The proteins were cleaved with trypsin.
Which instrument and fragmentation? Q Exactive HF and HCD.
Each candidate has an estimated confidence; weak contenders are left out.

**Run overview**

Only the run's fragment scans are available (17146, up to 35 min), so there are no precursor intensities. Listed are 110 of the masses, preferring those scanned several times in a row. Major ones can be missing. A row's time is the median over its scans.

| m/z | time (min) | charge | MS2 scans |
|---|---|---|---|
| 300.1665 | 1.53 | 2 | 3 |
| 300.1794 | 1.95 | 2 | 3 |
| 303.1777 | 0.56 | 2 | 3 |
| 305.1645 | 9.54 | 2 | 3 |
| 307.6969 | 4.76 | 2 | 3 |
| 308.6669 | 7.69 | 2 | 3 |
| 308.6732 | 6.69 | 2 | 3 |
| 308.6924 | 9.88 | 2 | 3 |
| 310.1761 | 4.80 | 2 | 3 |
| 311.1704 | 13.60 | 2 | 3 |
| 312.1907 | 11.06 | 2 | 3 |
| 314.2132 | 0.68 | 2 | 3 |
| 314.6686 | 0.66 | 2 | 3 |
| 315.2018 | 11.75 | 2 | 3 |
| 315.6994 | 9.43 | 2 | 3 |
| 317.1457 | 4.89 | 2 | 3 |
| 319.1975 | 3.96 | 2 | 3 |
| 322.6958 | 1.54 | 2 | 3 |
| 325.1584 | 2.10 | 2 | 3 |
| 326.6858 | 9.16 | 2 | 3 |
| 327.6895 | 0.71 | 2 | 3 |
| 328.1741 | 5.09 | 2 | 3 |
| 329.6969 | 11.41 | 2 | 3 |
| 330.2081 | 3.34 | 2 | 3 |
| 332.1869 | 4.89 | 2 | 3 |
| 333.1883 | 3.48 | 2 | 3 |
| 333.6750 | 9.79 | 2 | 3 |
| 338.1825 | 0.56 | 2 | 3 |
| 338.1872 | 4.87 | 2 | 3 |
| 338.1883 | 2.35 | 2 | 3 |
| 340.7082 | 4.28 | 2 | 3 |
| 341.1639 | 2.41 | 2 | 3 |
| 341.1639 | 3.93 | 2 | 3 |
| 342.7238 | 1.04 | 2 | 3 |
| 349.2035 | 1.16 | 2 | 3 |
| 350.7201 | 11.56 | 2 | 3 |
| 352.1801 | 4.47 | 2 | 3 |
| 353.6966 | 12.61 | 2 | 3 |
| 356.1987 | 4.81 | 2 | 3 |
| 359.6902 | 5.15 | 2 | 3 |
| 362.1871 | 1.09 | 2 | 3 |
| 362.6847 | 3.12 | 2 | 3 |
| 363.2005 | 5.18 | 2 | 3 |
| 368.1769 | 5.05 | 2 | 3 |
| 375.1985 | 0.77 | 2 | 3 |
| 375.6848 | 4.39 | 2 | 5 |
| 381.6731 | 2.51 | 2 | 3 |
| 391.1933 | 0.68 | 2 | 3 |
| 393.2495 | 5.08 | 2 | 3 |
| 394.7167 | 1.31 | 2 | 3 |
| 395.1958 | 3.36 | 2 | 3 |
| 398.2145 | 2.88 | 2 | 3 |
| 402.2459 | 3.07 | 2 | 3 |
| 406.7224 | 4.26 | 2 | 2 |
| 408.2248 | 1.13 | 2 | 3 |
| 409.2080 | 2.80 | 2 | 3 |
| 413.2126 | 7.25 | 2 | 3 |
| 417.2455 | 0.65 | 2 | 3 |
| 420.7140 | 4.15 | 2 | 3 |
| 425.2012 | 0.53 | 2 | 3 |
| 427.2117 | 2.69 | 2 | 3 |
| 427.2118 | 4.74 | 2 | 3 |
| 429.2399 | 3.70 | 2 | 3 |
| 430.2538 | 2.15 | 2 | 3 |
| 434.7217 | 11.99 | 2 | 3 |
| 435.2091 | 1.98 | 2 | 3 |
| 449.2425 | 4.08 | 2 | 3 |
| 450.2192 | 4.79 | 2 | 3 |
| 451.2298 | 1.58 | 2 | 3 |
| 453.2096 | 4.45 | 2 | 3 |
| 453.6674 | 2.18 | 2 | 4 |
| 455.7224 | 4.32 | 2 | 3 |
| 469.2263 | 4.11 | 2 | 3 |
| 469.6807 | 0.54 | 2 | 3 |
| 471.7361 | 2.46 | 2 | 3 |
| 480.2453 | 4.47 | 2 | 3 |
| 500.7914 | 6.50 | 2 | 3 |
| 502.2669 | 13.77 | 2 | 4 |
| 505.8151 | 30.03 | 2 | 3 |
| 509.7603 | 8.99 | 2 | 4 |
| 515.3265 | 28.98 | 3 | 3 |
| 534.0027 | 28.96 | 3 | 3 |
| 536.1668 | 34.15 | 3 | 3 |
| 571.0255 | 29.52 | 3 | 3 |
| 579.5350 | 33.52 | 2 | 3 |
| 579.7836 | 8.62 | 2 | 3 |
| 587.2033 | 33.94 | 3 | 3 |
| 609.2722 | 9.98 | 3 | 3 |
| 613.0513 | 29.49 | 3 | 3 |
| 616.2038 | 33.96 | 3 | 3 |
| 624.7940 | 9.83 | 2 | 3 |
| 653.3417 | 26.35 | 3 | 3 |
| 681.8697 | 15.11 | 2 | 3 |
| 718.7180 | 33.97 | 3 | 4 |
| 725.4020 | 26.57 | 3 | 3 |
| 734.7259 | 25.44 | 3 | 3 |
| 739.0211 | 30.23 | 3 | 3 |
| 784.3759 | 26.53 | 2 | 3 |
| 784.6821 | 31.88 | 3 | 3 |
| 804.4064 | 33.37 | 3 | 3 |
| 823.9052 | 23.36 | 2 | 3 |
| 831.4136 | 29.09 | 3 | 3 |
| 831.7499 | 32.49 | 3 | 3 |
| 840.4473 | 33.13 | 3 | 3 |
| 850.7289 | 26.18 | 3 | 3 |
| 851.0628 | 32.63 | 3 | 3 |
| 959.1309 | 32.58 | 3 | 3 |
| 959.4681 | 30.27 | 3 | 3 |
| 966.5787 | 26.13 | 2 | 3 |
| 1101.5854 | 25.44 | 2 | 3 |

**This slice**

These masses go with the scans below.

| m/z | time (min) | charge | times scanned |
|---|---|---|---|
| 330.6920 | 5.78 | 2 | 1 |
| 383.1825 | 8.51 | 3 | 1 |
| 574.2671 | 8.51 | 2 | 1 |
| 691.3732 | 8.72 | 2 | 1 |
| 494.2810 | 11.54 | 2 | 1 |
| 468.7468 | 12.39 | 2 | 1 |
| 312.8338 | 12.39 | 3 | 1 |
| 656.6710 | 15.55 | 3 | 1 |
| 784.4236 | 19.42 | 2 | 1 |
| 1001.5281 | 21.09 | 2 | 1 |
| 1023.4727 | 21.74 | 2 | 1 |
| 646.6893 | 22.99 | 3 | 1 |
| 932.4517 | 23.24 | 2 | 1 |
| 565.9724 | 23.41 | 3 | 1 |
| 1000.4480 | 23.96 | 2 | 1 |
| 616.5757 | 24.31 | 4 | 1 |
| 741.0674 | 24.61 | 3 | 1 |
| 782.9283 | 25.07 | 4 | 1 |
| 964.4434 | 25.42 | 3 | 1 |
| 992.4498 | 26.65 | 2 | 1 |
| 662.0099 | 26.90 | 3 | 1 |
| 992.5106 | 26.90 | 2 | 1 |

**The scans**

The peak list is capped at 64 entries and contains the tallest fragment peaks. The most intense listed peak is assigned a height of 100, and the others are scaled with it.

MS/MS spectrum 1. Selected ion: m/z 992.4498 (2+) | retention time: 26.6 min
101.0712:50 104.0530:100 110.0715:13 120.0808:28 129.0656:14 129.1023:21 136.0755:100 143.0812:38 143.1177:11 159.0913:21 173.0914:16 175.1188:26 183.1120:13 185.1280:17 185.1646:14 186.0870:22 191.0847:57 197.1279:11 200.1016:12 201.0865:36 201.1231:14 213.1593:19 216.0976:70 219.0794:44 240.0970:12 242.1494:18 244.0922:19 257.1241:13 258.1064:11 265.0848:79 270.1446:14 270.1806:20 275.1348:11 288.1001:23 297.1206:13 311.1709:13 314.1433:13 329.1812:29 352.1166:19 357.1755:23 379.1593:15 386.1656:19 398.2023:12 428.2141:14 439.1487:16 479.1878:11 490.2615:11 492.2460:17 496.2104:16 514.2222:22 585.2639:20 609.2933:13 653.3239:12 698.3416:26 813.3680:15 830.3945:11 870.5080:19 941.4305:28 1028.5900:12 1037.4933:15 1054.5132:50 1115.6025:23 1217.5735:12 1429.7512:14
Call: AEGQQALDQLYSQLSSMD [very strong, 99%]
Peak assignments:
101.0712 → Imm-Q
104.0530 → Imm-M
136.0755 → Imm-Y
173.0914 → a2
183.1120 → int. LS-H2O
185.1280 → int. AL
186.0870 → int. GQ
191.0847 → int. SM-CO
200.1016 → int. QA
201.0865 → b2
201.1231 → int. LS
216.0976 → int. SQ
219.0794 → int. SM
240.0970 → b3-H2O
242.1494 → int. QL
244.0922 → int. DQ
257.1241 → int. QQ
258.1064 → b3
265.0848 → y2
311.1709 → int. SQL-H2O
314.1433 → int. GQQ
329.1812 → int. SQL
352.1166 → y3
357.1755 → int. LDQ
379.1593 → int. YSQ
386.1656 → b4
428.2141 → int. QALD
439.1487 → y4
492.2460 → int. QLYS
496.2104 → b5-H2O
514.2222 → b5
585.2639 → b6
698.3416 → b7
813.3680 → b8
941.4305 → b9
1037.4933 → b10-NH3
1054.5132 → b10
1217.5735 → b11

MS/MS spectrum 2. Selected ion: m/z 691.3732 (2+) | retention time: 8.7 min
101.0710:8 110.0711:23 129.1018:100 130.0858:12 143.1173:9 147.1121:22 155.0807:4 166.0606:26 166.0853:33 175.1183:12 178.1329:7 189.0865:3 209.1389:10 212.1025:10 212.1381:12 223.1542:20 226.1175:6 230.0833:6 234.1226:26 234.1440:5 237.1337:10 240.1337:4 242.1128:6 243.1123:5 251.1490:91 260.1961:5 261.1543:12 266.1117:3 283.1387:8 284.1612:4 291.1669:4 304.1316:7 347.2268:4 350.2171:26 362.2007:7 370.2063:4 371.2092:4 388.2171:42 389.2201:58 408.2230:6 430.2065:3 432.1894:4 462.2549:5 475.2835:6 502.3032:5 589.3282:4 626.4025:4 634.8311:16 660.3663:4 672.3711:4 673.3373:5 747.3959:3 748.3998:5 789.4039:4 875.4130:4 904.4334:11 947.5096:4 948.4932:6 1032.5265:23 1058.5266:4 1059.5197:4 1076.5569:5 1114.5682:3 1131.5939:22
Call: LHVKDEANQSIK [very strong, 99%]
Peak assignments:
101.0710 → Imm-Q
110.0711 → Imm-H
129.1018 → y1-H2O
130.0858 → y1-NH3
147.1121 → y1
223.1542 → a2
251.1490 → b2
260.1961 → y2
347.2268 → y3
350.2171 → b3
475.2835 → y4
589.3282 → y5
634.8311 → y11²⁺
660.3663 → y6
789.4039 → y7
904.4334 → y8
1032.5265 → y9
1114.5682 → y10-NH3
1131.5939 → y10

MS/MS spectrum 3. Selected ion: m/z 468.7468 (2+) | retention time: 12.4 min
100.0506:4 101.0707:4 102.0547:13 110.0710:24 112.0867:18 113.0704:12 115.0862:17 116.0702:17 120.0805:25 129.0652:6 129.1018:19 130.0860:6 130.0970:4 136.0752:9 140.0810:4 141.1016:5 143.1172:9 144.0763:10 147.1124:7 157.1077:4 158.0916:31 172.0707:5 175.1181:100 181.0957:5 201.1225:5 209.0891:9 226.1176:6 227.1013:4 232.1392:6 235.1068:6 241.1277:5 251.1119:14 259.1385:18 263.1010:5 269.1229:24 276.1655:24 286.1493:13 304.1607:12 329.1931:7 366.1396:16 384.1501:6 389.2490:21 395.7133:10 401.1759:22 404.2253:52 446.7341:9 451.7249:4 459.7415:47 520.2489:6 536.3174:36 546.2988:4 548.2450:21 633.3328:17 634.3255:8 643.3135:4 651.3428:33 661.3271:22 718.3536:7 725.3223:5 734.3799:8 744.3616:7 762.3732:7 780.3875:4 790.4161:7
Call: ERDFLTR [very strong, 99%]
Peak assignments:
102.0547 → a1
112.0867 → Imm-R-NH3
120.0805 → Imm-F
157.1077 → y1-H2O
158.0916 → y1-NH3
175.1181 → y1
235.1068 → int. DF-CO
259.1385 → y2-NH3
263.1010 → int. DF
269.1229 → b2-NH3
276.1655 → y2
286.1493 → b2
384.1501 → b3-NH3
389.2490 → y3
395.7133 → y6-NH3²⁺
401.1759 → b3
404.2253 → y6²⁺
459.7415 → prec-H2O²⁺
520.2489 → a4
536.3174 → y4
548.2450 → b4
633.3328 → y5-H2O
643.3135 → b5-H2O
651.3428 → y5
661.3271 → b5
734.3799 → a6
744.3616 → b6-H2O
762.3732 → b6
790.4161 → y6-NH3

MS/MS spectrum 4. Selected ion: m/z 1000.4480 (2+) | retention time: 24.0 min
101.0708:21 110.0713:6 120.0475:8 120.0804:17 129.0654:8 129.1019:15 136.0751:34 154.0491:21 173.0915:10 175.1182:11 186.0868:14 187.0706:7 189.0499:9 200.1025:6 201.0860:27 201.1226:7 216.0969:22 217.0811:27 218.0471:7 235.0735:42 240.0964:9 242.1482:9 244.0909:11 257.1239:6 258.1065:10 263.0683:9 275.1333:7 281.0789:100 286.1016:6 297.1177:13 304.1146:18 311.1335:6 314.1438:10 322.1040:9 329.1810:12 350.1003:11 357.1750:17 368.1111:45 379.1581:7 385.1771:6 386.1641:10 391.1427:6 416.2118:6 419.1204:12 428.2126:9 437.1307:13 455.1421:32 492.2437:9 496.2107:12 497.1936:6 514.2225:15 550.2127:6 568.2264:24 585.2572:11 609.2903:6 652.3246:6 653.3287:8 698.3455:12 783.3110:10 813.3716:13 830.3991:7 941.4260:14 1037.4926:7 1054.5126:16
Compared with scan 1, the neutral mass is about 16.00 Da heavier. Recurring here: that scan's b3, b4, b5, b6, b7, b8, b9 and b10. Moved by the same mass: scan 1's y2 to 281.0789, y3 to 368.1111, y4 to 455.1421.
Call: AEGQQALDQLYSQLSSM[Oxidation]D [very strong, 99%]
Peak assignments:
101.0708 → Imm-Q
136.0751 → Imm-Y
173.0915 → a2
186.0868 → int. GQ
187.0706 → int. EG
200.1025 → int. QA
201.0860 → b2
201.1226 → int. LS
216.0969 → int. SQ
217.0811 → y2-CH4SO
235.0735 → int. SM[Oxidation]
240.0964 → b3-H2O
242.1482 → int. QL
244.0909 → int. DQ
257.1239 → int. QQ
258.1065 → b3
263.0683 → y2-H2O
281.0789 → y2
304.1146 → y3-CH4SO
314.1438 → int. GQQ
322.1040 → int. SSM[Oxidation]
329.1810 → int. SQL
350.1003 → y3-H2O
357.1750 → int. LDQ
368.1111 → y3
379.1581 → int. YSQ
386.1641 → b4
391.1427 → y4-CH4SO
416.2118 → int. SQLS
428.2126 → int. QALD
437.1307 → y4-H2O
455.1421 → y4
492.2437 → int. QLYS
496.2107 → b5-H2O
497.1936 → b5-NH3
514.2225 → b5
550.2127 → y5-H2O
568.2264 → y5
585.2572 → b6
698.3455 → b7
783.3110 → y7
813.3716 → b8
941.4260 → b9
1037.4926 → b10-NH3
1054.5126 → b10

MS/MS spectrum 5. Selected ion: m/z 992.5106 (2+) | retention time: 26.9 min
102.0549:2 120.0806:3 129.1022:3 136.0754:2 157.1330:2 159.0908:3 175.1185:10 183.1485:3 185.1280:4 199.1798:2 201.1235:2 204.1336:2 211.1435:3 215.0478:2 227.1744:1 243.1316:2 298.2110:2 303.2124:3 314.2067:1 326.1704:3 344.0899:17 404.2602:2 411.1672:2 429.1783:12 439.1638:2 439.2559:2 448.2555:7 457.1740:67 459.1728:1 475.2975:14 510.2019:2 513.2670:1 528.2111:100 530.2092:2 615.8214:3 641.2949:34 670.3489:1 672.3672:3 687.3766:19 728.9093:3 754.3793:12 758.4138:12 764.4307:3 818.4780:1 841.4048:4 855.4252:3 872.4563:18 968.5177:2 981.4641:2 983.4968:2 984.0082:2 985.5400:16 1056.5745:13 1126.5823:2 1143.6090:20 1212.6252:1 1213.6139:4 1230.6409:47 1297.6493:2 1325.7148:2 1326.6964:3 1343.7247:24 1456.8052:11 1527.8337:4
Call: C[Pyro-carbamidomethyl]AELALLSSALNAPDATKR [moderate, 75%] or something unlisted [very weak, 25%]
Peak assignments:
102.0549 → Imm-E
157.1330 → int. LA-CO
175.1185 → y1
185.1280 → int. LA
199.1798 → int. LL-CO
201.1235 → int. LS
215.0478 → b2
227.1744 → int. LL
243.1316 → int. EL
298.2110 → int. LAL
303.2124 → y2
314.2067 → int. LLS
344.0899 → b3
404.2602 → y3
429.1783 → a4
439.1638 → b4-H2O
457.1740 → b4
475.2975 → y4
510.2019 → b5-H2O
513.2670 → int. PDATK
528.2111 → b5
615.8214 → y12²⁺
641.2949 → b6
670.3489 → y6-NH3
672.3672 → y13²⁺
687.3766 → y6
728.9093 → y14²⁺
754.3793 → b7
758.4138 → y7
764.4307 → y15²⁺
841.4048 → b8
855.4252 → y8-NH3
872.4563 → y8
968.5177 → y9-NH3
981.4641 → b10-H2O
983.4968 → prec-H2O²⁺
985.5400 → y9
1056.5745 → y10
1126.5823 → y11-NH3
1143.6090 → y11
1212.6252 → y12-H2O
1213.6139 → y12-NH3
1230.6409 → y12
1297.6493 → b13
1325.7148 → y13-H2O
1326.6964 → y13-NH3
1343.7247 → y13
1456.8052 → y14
1527.8337 → y15

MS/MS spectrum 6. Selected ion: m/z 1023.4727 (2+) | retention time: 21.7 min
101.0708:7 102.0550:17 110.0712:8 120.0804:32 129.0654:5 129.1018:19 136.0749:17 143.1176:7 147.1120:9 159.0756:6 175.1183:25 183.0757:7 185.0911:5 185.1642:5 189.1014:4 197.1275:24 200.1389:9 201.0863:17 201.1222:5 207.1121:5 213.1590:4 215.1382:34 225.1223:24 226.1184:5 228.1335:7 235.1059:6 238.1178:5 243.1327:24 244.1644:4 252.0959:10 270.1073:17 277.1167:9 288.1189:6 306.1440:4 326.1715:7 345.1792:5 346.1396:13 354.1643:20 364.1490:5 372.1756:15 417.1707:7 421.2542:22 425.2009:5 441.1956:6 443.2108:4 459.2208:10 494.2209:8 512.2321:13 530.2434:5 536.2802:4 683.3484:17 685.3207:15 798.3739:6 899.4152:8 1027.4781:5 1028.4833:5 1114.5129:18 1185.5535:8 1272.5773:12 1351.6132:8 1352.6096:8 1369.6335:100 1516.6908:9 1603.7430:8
Call: EIEASFPSASQTDFDFVR [very strong, 99%]
Peak assignments:
101.0708 → Imm-Q
102.0550 → a1
120.0804 → Imm-F
159.0756 → int. AS
175.1183 → y1
183.0757 → int. EA-H2O
185.0911 → int. PS
201.0863 → int. EA
207.1121 → int. SF-CO
215.1382 → a2
225.1223 → b2-H2O
235.1059 → int. SF
243.1327 → b2
270.1073 → int. EAS-H2O
288.1189 → int. EAS
306.1440 → int. ASF
346.1396 → int. TDF-H2O
354.1643 → b3-H2O
364.1490 → int. TDF
372.1756 → b3
421.2542 → y3
425.2009 → b4-H2O
443.2108 → b4
512.2321 → b5-H2O
530.2434 → b5
536.2802 → y4
683.3484 → y5
685.3207 → y12²⁺
798.3739 → y6
899.4152 → y7
1027.4781 → y8
1028.4833 → y8 iso1
1114.5129 → y9
1185.5535 → y10
1272.5773 → y11
1351.6132 → y12-H2O
1352.6096 → y12-NH3
1369.6335 → y12
1516.6908 → y13
1603.7430 → y14

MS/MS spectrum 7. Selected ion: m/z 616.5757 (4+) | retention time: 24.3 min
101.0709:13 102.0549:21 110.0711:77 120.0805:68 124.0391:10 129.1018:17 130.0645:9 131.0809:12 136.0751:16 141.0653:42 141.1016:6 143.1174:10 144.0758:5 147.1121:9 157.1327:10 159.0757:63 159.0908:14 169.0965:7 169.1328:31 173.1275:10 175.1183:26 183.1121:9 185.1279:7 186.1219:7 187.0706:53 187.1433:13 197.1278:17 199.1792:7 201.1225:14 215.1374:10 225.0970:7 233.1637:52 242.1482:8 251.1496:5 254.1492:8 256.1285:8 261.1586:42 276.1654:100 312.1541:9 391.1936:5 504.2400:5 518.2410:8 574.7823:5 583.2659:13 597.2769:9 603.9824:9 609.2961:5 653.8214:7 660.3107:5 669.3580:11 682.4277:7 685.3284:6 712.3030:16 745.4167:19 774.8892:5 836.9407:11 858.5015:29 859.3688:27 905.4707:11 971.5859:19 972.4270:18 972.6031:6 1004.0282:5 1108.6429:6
Call: GEISAPVHSSFGWHLIQLLDTR [very strong, 99%]
Peak assignments:
101.0709 → Imm-Q
102.0549 → Imm-E
110.0711 → Imm-H
120.0805 → Imm-F
141.1016 → int. AP-CO
159.0757 → a2
159.0908 → Imm-W
169.0965 → int. AP
169.1328 → int. PV-CO
173.1275 → int. IS-CO
175.1183 → y1
183.1121 → int. IS-H2O
187.0706 → b2
197.1278 → int. PV
201.1225 → int. IS
225.0970 → int. HS
242.1482 → int. IQ
251.1496 → int. HL
256.1285 → int. SAP
276.1654 → y2
391.1936 → y3
603.9824 → y15³⁺
669.3580 → y17³⁺
745.4167 → y6
836.9407 → y14²⁺
858.5015 → y7
905.4707 → y15²⁺
971.5859 → y8
1108.6429 → y9

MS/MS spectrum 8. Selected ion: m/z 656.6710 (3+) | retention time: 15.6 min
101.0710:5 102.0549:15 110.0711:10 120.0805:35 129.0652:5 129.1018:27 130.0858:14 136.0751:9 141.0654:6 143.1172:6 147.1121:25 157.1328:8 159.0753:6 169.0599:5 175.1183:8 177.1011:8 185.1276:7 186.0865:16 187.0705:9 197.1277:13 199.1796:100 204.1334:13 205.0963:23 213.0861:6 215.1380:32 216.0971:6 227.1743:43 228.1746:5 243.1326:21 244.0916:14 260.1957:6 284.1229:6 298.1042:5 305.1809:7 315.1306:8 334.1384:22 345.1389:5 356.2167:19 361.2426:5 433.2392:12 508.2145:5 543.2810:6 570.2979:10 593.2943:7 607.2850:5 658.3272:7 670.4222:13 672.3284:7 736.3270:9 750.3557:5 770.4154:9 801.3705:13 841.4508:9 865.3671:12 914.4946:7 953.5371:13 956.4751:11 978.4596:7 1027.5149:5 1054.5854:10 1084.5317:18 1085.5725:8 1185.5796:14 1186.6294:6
Call: LIEIANETGADAISHGATGK [very strong, 99%]
Peak assignments:
101.0710 → int. GA-CO
102.0549 → Imm-E
110.0711 → Imm-H
129.0652 → int. GA
129.1018 → y1-H2O
130.0858 → y1-NH3
141.0654 → int. TG-H2O
147.1121 → y1
157.1328 → int. IA-CO
159.0753 → int. TG
185.1276 → int. IA
186.0865 → int. AN
187.0705 → int. AD
199.1796 → a2
204.1334 → y2
215.1380 → int. IE-CO
216.0971 → int. NE-CO
227.1743 → b2
243.1326 → int. IE
244.0916 → int. NE
305.1809 → y3
315.1306 → int. ANE
345.1389 → int. NET
356.2167 → b3
433.2392 → y5
570.2979 → y6
593.2943 → y13²⁺
750.3557 → y16²⁺
770.4154 → y8
841.4508 → y9
956.4751 → y10
1027.5149 → y11
1084.5317 → y12
1185.5796 → y13

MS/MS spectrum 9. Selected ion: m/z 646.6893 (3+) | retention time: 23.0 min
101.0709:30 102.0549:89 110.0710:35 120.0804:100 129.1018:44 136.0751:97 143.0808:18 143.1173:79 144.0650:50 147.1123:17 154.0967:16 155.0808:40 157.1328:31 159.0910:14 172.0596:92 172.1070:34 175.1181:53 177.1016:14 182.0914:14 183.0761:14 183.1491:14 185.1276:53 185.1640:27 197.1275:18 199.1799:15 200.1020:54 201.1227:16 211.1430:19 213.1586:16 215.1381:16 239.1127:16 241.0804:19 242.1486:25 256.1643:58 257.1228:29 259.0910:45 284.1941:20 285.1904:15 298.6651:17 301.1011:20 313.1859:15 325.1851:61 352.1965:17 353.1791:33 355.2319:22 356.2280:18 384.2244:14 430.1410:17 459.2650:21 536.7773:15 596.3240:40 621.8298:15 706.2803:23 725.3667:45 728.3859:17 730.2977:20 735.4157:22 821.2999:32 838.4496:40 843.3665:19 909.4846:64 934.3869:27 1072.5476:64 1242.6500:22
Call: QAGILAAAGLYALEHNVAR [very strong, 99%]
Peak assignments:
101.0709 → a1
102.0549 → Imm-E
110.0710 → Imm-H
136.0751 → Imm-Y
172.1070 → a2
175.1181 → y1
182.0914 → b2-H2O
183.0761 → b2-NH3
200.1020 → b2
239.1127 → b3-H2O
242.1486 → int. AGI
256.1643 → int. LAA
257.1228 → b3
284.1941 → int. GIL
298.6651 → y5²⁺
313.1859 → int. AAGL
352.1965 → b4-H2O
353.1791 → b4-NH3
355.2319 → int. AGIL
459.2650 → y4
536.7773 → y9²⁺
596.3240 → y5
621.8298 → y11²⁺
725.3667 → y6
728.3859 → y14²⁺
735.4157 → b9-H2O
838.4496 → y7
909.4846 → y8
1072.5476 → y9
1242.6500 → y11

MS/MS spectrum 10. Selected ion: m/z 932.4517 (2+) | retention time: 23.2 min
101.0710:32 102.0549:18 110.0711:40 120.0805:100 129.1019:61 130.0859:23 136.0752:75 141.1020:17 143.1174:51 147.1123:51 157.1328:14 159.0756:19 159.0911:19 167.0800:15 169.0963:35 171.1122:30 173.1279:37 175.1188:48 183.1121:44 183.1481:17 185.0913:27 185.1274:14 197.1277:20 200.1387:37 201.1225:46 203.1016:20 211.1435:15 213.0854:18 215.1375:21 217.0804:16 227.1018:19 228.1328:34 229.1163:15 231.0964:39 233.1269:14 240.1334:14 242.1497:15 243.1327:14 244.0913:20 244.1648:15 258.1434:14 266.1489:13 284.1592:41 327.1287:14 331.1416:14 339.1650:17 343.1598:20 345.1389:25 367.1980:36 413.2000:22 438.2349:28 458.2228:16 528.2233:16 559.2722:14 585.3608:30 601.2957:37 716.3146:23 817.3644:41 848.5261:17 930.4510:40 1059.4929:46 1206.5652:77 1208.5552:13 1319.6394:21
Call: VTTENLFELTDYAGYK [very strong, 99%]
Peak assignments:
102.0549 → Imm-E
120.0805 → Imm-F
129.1019 → y1-H2O
130.0859 → y1-NH3
136.0752 → Imm-Y
147.1123 → y1
173.1279 → a2
183.1121 → b2-H2O
185.0913 → int. TT-H2O
197.1277 → int. LT-H2O
200.1387 → int. NL-CO
201.1225 → b2
203.1016 → int. TT
213.0854 → int. TE-H2O
215.1375 → int. LT
217.0804 → int. TD
228.1328 → int. NL
231.0964 → int. TE
243.1327 → int. EL
244.0913 → int. EN
284.1592 → b3-H2O
327.1287 → int. TEN-H2O
345.1389 → int. TEN
367.1980 → y3
413.2000 → b4-H2O
438.2349 → y4
458.2228 → int. TENL
528.2233 → b5-NH3
601.2957 → y5
716.3146 → y6
817.3644 → y7
930.4510 → y8
1059.4929 → y9
1206.5652 → y10
1319.6394 → y11

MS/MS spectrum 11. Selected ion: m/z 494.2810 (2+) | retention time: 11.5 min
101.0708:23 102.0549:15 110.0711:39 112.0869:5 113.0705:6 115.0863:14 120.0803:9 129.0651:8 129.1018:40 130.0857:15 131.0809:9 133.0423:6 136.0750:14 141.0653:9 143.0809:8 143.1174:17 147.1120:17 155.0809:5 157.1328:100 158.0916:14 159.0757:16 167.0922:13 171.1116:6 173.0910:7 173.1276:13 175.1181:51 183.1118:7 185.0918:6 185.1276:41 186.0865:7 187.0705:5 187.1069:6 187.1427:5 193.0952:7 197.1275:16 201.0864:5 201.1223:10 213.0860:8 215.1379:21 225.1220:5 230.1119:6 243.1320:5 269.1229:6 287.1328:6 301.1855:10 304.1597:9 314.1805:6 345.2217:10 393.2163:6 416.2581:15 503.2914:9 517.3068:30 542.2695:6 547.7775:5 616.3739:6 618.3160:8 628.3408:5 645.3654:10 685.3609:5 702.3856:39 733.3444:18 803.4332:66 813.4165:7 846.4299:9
Call: ALTGQTAGIR [very strong, 99%]
Peak assignments:
101.0708 → Imm-Q
112.0869 → Imm-R-NH3
129.0651 → int. AG
131.0809 → int. TG-CO
141.0653 → int. TG-H2O
143.1174 → int. GI-CO
155.0809 → int. TA-H2O
157.1328 → a2
158.0916 → y1-NH3
159.0757 → int. TG
171.1116 → int. GI
173.0910 → int. TA
175.1181 → y1
185.1276 → b2
186.0865 → int. GQ
187.1427 → int. LT-CO
197.1275 → int. LT-H2O
215.1379 → int. LT
230.1119 → int. QT
269.1229 → int. TGQ-H2O
287.1328 → int. TGQ
314.1805 → y6-H2O²⁺
345.2217 → y3
393.2163 → y8-H2O²⁺
416.2581 → y4
517.3068 → y5
628.3408 → y6-NH3
645.3654 → y6
685.3609 → y7-NH3
702.3856 → y7
803.4332 → y8

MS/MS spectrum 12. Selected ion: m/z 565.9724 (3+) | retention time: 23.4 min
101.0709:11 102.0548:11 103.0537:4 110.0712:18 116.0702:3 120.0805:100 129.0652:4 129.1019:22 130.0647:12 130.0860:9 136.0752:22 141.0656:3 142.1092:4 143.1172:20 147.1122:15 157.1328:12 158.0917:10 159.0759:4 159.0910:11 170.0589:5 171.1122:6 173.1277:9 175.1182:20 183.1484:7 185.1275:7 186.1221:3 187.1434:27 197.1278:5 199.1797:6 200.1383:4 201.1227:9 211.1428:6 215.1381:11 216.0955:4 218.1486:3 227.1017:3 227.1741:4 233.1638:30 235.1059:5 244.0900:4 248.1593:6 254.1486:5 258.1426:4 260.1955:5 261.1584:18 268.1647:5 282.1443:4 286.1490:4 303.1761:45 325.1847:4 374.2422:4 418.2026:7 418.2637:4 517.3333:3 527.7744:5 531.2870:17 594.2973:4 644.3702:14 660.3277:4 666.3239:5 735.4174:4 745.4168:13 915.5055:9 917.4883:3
Call: [Carbamidomethyl]-TAINQFEGYIKLNK [very weak, 35%] or something unlisted [moderate, 65%]
Peak assignments:
101.0709 → Imm-Q
102.0548 → Imm-E
120.0805 → Imm-F
129.1019 → y1-H2O
130.0860 → y1-NH3
136.0752 → Imm-Y
147.1122 → y1
159.0759 → b1
261.1584 → y2
325.1847 → b3-H2O
374.2422 → y3
418.2637 → y7²⁺

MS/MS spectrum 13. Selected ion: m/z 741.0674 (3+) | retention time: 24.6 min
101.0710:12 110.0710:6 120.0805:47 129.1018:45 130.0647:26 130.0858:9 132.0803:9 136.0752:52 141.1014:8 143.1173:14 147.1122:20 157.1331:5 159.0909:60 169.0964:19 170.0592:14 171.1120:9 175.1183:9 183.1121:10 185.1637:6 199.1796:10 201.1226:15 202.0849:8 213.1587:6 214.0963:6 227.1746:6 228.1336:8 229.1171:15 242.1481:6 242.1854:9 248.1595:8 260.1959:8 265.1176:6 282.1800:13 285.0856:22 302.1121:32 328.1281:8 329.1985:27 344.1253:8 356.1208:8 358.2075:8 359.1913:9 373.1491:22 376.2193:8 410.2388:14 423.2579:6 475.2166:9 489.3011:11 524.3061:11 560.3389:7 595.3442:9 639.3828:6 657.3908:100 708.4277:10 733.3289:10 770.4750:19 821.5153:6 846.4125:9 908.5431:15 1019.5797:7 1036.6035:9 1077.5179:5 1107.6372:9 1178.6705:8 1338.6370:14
Call: LDYTLKPMDFGGIIPALQTK [very strong, 99%]
Peak assignments:
101.0710 → Imm-Q
120.0805 → Imm-F
129.1018 → y1-H2O
130.0858 → y1-NH3
136.0752 → Imm-Y
141.1014 → int. PA-CO
143.1173 → int. GI-CO
147.1122 → y1
169.0964 → int. PA
171.1120 → int. GI
199.1796 → int. II-CO
201.1226 → a2
227.1746 → int. II
228.1336 → int. GGI
229.1171 → b2
242.1481 → int. LQ
242.1854 → int. LK
248.1595 → y2
265.1176 → int. YT
282.1800 → int. IPA
329.1985 → y6²⁺
344.1253 → int. PMD
358.2075 → y3-H2O
359.1913 → y3-NH3
376.2193 → y3
410.2388 → int. PALQ
475.2166 → b4-H2O
489.3011 → y4
560.3389 → y5
639.3828 → y6-H2O
657.3908 → y6
770.4750 → y7
1077.5179 → b9
1338.6370 → b12

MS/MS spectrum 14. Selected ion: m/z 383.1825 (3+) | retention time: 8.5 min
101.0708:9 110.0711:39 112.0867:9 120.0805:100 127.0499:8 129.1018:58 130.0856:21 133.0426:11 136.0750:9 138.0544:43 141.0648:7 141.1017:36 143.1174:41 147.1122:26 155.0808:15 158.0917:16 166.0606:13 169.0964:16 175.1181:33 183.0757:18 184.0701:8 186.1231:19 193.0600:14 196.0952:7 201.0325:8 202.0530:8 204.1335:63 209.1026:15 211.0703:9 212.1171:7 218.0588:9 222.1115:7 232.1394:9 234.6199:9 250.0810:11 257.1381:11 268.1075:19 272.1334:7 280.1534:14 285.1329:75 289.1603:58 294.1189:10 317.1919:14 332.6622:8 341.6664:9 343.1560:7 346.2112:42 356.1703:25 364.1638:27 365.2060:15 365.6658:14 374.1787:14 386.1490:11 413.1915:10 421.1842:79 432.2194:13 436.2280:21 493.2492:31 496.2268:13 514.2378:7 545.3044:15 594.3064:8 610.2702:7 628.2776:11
Call: FHAGTNVGC[Carbamidomethyl]GK [very strong, 99%]
Peak assignments:
110.0711 → Imm-H
120.0805 → Imm-F
129.1018 → y1-H2O
130.0856 → y1-NH3
133.0426 → Imm-C(cam)
147.1122 → y1
186.1231 → y2-H2O
204.1335 → y2
257.1381 → a2
285.1329 → b2
356.1703 → b3
364.1638 → y3
413.1915 → b4
421.1842 → y4
496.2268 → b5-H2O
514.2378 → b5
610.2702 → b6-H2O
628.2776 → b6

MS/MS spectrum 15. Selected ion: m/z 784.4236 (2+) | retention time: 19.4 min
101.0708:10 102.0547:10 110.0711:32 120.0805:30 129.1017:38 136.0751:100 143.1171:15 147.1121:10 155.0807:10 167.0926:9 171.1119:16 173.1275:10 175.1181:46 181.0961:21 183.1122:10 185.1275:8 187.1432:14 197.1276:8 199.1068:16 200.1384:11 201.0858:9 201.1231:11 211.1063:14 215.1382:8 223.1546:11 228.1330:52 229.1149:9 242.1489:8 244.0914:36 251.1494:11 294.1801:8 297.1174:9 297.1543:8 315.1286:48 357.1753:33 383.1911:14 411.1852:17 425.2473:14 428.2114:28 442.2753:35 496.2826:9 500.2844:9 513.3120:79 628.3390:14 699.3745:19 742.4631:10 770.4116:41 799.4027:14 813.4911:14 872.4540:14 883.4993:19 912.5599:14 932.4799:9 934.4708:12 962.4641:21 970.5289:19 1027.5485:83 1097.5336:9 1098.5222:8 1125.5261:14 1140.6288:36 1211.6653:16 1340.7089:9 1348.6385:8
Call: INEALGSLAADAPGLR [very strong, 99%]
Peak assignments:
102.0547 → Imm-E
143.1171 → int. LG-CO
155.0807 → int. PG
171.1119 → int. LG
173.1275 → int. SL-CO
175.1181 → y1
183.1122 → int. SL-H2O
185.1275 → int. AL
200.1384 → a2
201.0858 → int. EA
201.1231 → int. SL
211.1063 → b2-NH3
228.1330 → b2
242.1489 → int. ALG
244.0914 → int. NE
297.1174 → int. NEA-H2O
315.1286 → int. NEA
357.1753 → b3
411.1852 → b4-NH3
425.2473 → y4-NH3
428.2114 → b4
442.2753 → y4
496.2826 → y5-NH3
513.3120 → y5
628.3390 → y6
699.3745 → y7
770.4116 → y8
883.4993 → y9
970.5289 → y10
1027.5485 → y11
1140.6288 → y12
1211.6653 → y13
1340.7089 → y14

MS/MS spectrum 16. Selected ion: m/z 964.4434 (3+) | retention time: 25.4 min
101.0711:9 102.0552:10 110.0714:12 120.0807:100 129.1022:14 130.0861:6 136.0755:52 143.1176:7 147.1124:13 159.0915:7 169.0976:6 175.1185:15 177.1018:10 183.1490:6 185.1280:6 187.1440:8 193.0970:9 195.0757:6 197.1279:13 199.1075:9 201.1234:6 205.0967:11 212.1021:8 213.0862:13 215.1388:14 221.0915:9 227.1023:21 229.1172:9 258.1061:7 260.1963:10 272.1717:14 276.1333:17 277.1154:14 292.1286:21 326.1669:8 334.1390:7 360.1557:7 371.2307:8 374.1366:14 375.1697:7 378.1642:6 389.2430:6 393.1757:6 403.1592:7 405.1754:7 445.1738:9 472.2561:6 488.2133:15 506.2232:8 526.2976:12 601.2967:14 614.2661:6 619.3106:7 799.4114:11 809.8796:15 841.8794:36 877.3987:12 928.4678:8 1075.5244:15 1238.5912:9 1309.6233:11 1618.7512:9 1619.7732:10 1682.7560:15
Call: AGFETLVEAGYAPEM[Oxidation]AYFEC[Carbamidomethyl]LHELK [very strong, 99%]
Peak assignments:
101.0711 → a2
102.0552 → Imm-E
110.0714 → Imm-H
120.0807 → Imm-F
129.1022 → y1-H2O
130.0861 → y1-NH3
136.0755 → Imm-Y
147.1124 → y1
169.0976 → int. AP
177.1018 → int. GF-CO
187.1440 → int. TL-CO
193.0970 → int. GY-CO
197.1279 → int. TL-H2O
199.1075 → int. PE-CO
201.1234 → int. VE-CO
205.0967 → int. GF
215.1388 → int. TL
221.0915 → int. GY
227.1023 → int. PE
229.1172 → int. VE
258.1061 → int. EAG
260.1963 → y2
276.1333 → b3
277.1154 → int. FE
292.1286 → int. AGY
334.1390 → int. GFE
360.1557 → int. FET-H2O
371.2307 → y3-H2O
374.1366 → int. PEM[Oxidation]
378.1642 → int. FET
389.2430 → y3
405.1754 → b4
445.1738 → int. APEM[Oxidation]
488.2133 → b5-H2O
506.2232 → b5
526.2976 → y4
601.2967 → b6-H2O
619.3106 → b6
799.4114 → y6
809.8796 → y13-CH4SO²⁺
841.8794 → y13²⁺
877.3987 → y14²⁺
1075.5244 → y8
1238.5912 → y9
1309.6233 → y10
1618.7512 → y13-CH4SO
1682.7560 → y13

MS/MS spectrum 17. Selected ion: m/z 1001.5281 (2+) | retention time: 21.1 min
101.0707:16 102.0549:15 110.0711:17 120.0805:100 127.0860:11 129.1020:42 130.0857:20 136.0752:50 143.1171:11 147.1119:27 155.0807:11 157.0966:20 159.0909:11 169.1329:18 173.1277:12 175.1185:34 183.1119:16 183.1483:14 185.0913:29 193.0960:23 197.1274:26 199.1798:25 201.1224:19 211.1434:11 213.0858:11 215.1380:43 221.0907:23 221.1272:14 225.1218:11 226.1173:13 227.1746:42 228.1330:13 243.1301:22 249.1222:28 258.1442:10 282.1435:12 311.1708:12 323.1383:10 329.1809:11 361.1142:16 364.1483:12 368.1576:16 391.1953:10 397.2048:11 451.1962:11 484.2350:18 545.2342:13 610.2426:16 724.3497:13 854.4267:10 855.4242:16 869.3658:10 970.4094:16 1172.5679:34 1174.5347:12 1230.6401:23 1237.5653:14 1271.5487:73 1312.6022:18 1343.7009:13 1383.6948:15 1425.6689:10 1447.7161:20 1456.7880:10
Call: C[Carbamidomethyl]AELALLSSALNAPDATKR selected as M+1 [weak, 55%] or something unlisted [weak, 45%]
Peak assignments:
102.0549 → Imm-E
175.1185 → y1
361.1142 → b3
545.2342 → b5
854.4267 → y8-H2O
855.4242 → y8-NH3
1230.6401 → y12
1343.7009 → y13
1456.7880 → y14

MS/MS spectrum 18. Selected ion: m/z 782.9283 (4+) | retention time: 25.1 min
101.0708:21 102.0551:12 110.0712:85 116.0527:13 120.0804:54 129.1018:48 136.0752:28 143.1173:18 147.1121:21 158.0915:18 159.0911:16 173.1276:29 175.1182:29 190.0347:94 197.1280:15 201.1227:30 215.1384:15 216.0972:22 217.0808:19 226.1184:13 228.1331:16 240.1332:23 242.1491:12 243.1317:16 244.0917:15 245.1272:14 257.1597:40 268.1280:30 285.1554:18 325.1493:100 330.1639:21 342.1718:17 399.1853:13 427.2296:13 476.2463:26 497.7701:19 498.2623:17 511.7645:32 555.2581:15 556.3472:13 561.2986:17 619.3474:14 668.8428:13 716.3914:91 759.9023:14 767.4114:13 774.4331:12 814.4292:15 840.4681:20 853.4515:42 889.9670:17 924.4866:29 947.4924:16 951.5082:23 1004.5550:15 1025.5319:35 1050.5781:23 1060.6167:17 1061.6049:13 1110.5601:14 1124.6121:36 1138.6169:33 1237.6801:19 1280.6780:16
Call: LSDKELQHAVSQLSIELVLTAHPTEITR [very strong, 99%]
Peak assignments:
101.0708 → Imm-Q
102.0551 → Imm-E
110.0712 → Imm-H
158.0915 → y1-NH3
173.1276 → a2
175.1182 → y1
197.1280 → int. LT-H2O
201.1227 → b2
215.1384 → int. LT
216.0972 → int. SQ
242.1491 → int. LQ
243.1317 → int. EL
285.1554 → y7³⁺
330.1639 → int. SIE
427.2296 → y7²⁺
476.2463 → b8²⁺
511.7645 → b9²⁺
561.2986 → b10²⁺
668.8428 → b12²⁺
716.3914 → y6
759.9023 → b14-H2O²⁺
814.4292 → b7
840.4681 → y15²⁺
853.4515 → y7
889.9670 → b16²⁺
924.4866 → y8
1004.5550 → y18²⁺
1025.5319 → y9
1138.6169 → y10
1237.6801 → y11

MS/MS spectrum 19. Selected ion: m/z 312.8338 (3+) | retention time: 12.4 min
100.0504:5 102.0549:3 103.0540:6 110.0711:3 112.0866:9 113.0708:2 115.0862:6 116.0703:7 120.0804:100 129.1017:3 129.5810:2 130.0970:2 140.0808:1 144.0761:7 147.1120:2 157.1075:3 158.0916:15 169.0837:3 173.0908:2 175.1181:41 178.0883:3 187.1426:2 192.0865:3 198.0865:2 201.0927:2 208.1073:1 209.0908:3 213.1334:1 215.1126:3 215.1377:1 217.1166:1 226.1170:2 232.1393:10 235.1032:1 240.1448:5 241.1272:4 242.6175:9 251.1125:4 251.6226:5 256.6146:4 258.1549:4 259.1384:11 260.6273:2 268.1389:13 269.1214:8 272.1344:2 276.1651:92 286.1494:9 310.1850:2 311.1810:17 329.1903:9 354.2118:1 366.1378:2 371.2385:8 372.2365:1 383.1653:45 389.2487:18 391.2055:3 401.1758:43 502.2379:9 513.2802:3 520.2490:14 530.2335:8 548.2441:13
The same neutral mass as scan 3, in a different charge state and at about the same time. The peaks in common include scan 3's b2, b3, b4, y1, y2 and y3.
Call: ERDFLTR [very strong, 98%]
Peak assignments:
102.0549 → a1
112.0866 → Imm-R-NH3
120.0804 → Imm-F
129.5810 → y2-H2O²⁺
157.1075 → y1-H2O
158.0916 → y1-NH3
175.1181 → y1
187.1426 → int. LT-CO
192.0865 → b3-H2O²⁺
201.0927 → b3²⁺
215.1377 → int. LT
258.1549 → a2
259.1384 → y2-NH3
268.1389 → b2-H2O
269.1214 → b2-NH3
272.1344 → int. RD
276.1651 → y2
286.1494 → b2
371.2385 → y3-H2O
383.1653 → b3-H2O
389.2487 → y3
401.1758 → b3
520.2490 → a4
530.2335 → b4-H2O
548.2441 → b4

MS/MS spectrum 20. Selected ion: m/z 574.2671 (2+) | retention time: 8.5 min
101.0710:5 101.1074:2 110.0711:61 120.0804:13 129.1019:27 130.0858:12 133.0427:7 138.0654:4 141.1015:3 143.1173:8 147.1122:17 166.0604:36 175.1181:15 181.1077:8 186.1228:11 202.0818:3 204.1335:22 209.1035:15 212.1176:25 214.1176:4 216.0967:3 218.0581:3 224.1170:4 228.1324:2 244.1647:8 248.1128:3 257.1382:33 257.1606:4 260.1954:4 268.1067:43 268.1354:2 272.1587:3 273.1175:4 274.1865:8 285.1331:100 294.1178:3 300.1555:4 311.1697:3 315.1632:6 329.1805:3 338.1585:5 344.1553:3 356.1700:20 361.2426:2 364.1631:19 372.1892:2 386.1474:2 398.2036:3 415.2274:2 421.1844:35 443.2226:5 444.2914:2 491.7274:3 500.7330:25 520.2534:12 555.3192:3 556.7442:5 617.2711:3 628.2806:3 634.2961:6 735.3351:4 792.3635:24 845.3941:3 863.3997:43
The same neutral mass as scan 14, at another charge and at about the same time. Recurring here: that scan's b2, b3, b6, y1, y2, y3 and y4.
Call: FHAGTNVGC[Carbamidomethyl]GK [very strong, 99%]
Peak assignments:
101.1074 → Imm-K
110.0711 → Imm-H
120.0804 → Imm-F
129.1019 → y1-H2O
130.0858 → y1-NH3
133.0427 → Imm-C(cam)
147.1122 → y1
181.1077 → int. HA-CO
186.1228 → y2-H2O
204.1335 → y2
209.1035 → int. HA
214.1176 → int. NV
216.0967 → int. TN
218.0581 → int. GC[Carbamidomethyl]
257.1382 → a2
273.1175 → int. GTN
285.1331 → b2
315.1632 → int. TNV
338.1585 → b3-H2O
344.1553 → int. AGTN
356.1700 → b3
364.1631 → y3
372.1892 → int. GTNV
421.1844 → y4
491.7274 → y10-H2O²⁺
500.7330 → y10²⁺
520.2534 → y5
617.2711 → y6-NH3
628.2806 → b6
634.2961 → y6
735.3351 → y7
792.3635 → y8
845.3941 → y9-H2O
863.3997 → y9

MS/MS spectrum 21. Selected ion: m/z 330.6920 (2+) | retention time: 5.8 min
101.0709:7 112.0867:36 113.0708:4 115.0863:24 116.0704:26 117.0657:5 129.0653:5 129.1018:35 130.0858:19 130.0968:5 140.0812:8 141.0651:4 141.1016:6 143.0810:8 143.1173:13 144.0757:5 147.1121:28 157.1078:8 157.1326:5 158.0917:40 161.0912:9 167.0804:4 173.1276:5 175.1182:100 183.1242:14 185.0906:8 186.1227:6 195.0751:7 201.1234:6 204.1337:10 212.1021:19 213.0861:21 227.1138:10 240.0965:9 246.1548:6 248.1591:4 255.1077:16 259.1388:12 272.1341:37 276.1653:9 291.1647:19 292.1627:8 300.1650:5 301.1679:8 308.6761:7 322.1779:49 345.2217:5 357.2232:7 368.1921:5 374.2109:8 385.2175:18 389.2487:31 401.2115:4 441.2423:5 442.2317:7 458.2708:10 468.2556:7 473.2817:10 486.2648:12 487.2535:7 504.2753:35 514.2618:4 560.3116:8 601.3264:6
Call: no confident match

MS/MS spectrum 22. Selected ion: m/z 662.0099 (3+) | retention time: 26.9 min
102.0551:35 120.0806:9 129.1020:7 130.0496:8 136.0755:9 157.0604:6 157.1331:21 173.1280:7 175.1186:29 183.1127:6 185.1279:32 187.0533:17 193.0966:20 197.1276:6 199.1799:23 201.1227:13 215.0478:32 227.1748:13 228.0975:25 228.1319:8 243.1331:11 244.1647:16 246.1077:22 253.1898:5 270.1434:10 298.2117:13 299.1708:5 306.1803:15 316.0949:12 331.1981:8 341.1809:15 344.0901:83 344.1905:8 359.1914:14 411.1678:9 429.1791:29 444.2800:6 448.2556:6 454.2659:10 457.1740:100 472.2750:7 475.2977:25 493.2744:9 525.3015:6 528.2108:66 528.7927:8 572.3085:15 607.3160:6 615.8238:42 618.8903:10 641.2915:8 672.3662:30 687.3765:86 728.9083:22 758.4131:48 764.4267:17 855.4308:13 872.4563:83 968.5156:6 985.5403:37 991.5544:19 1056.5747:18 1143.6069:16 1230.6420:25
Call: C[Pyro-carbamidomethyl]AELALLSSALNAPDATKR [moderate, 75%] or something unlisted [very weak, 25%]
Peak assignments:
102.0551 → Imm-E
157.1331 → int. LA-CO
173.1280 → int. LS-CO
175.1186 → y1
183.1127 → int. LS-H2O
185.1279 → int. LA
187.0533 → a2
199.1799 → int. LL-CO
201.1227 → int. LS
215.0478 → b2
227.1748 → int. LL
228.0975 → int. SSA-H2O
228.1319 → int. LN
243.1331 → int. EL
246.1077 → int. SSA
298.2117 → int. LAL
299.1708 → int. ALN
316.0949 → a3
344.0901 → b3
344.1905 → y6²⁺
359.1914 → int. LSSA
429.1791 → a4
457.1740 → b4
475.2977 → y4
493.2744 → y9²⁺
528.2108 → b5
528.7927 → y10²⁺
572.3085 → y11²⁺
607.3160 → y12-NH3²⁺
615.8238 → y12²⁺
641.2915 → b6
672.3662 → y13²⁺
687.3765 → y6
728.9083 → y14²⁺
758.4131 → y7
764.4267 → y15²⁺
855.4308 → y8-NH3
872.4563 → y8
968.5156 → y9-NH3
985.5403 → y9
1056.5747 → y10
1143.6069 → y11
1230.6420 → y12

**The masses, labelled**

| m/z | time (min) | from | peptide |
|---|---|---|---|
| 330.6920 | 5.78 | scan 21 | unassigned |
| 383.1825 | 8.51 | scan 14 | FHAGTNVGC[Carbamidomethyl]GK |
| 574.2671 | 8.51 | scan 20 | FHAGTNVGC[Carbamidomethyl]GK |
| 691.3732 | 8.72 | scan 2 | LHVKDEANQSIK |
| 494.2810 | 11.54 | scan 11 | ALTGQTAGIR |
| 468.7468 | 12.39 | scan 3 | ERDFLTR |
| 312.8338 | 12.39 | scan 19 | ERDFLTR |
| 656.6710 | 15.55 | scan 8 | LIEIANETGADAISHGATGK |
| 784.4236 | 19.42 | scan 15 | INEALGSLAADAPGLR |
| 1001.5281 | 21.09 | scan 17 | C[Carbamidomethyl]AELALLSSALNAPDATKR selected as M+1 (uncertain) |
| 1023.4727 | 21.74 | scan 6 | EIEASFPSASQTDFDFVR |
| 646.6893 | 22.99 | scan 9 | QAGILAAAGLYALEHNVAR |
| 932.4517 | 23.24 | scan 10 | VTTENLFELTDYAGYK |
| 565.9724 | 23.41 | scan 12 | [Carbamidomethyl]-TAINQFEGYIKLNK (only a guess) |
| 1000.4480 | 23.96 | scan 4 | AEGQQALDQLYSQLSSM[Oxidation]D |
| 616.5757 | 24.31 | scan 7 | GEISAPVHSSFGWHLIQLLDTR |
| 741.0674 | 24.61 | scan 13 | LDYTLKPMDFGGIIPALQTK |
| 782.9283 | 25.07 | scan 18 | LSDKELQHAVSQLSIELVLTAHPTEITR |
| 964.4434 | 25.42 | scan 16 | AGFETLVEAGYAPEM[Oxidation]AYFEC[Carbamidomethyl]LHELK |
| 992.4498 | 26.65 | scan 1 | AEGQQALDQLYSQLSSMD |
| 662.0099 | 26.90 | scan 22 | C[Pyro-carbamidomethyl]AELALLSSALNAPDATKR (uncertain) |
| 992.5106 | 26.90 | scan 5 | C[Pyro-carbamidomethyl]AELALLSSALNAPDATKR (uncertain) |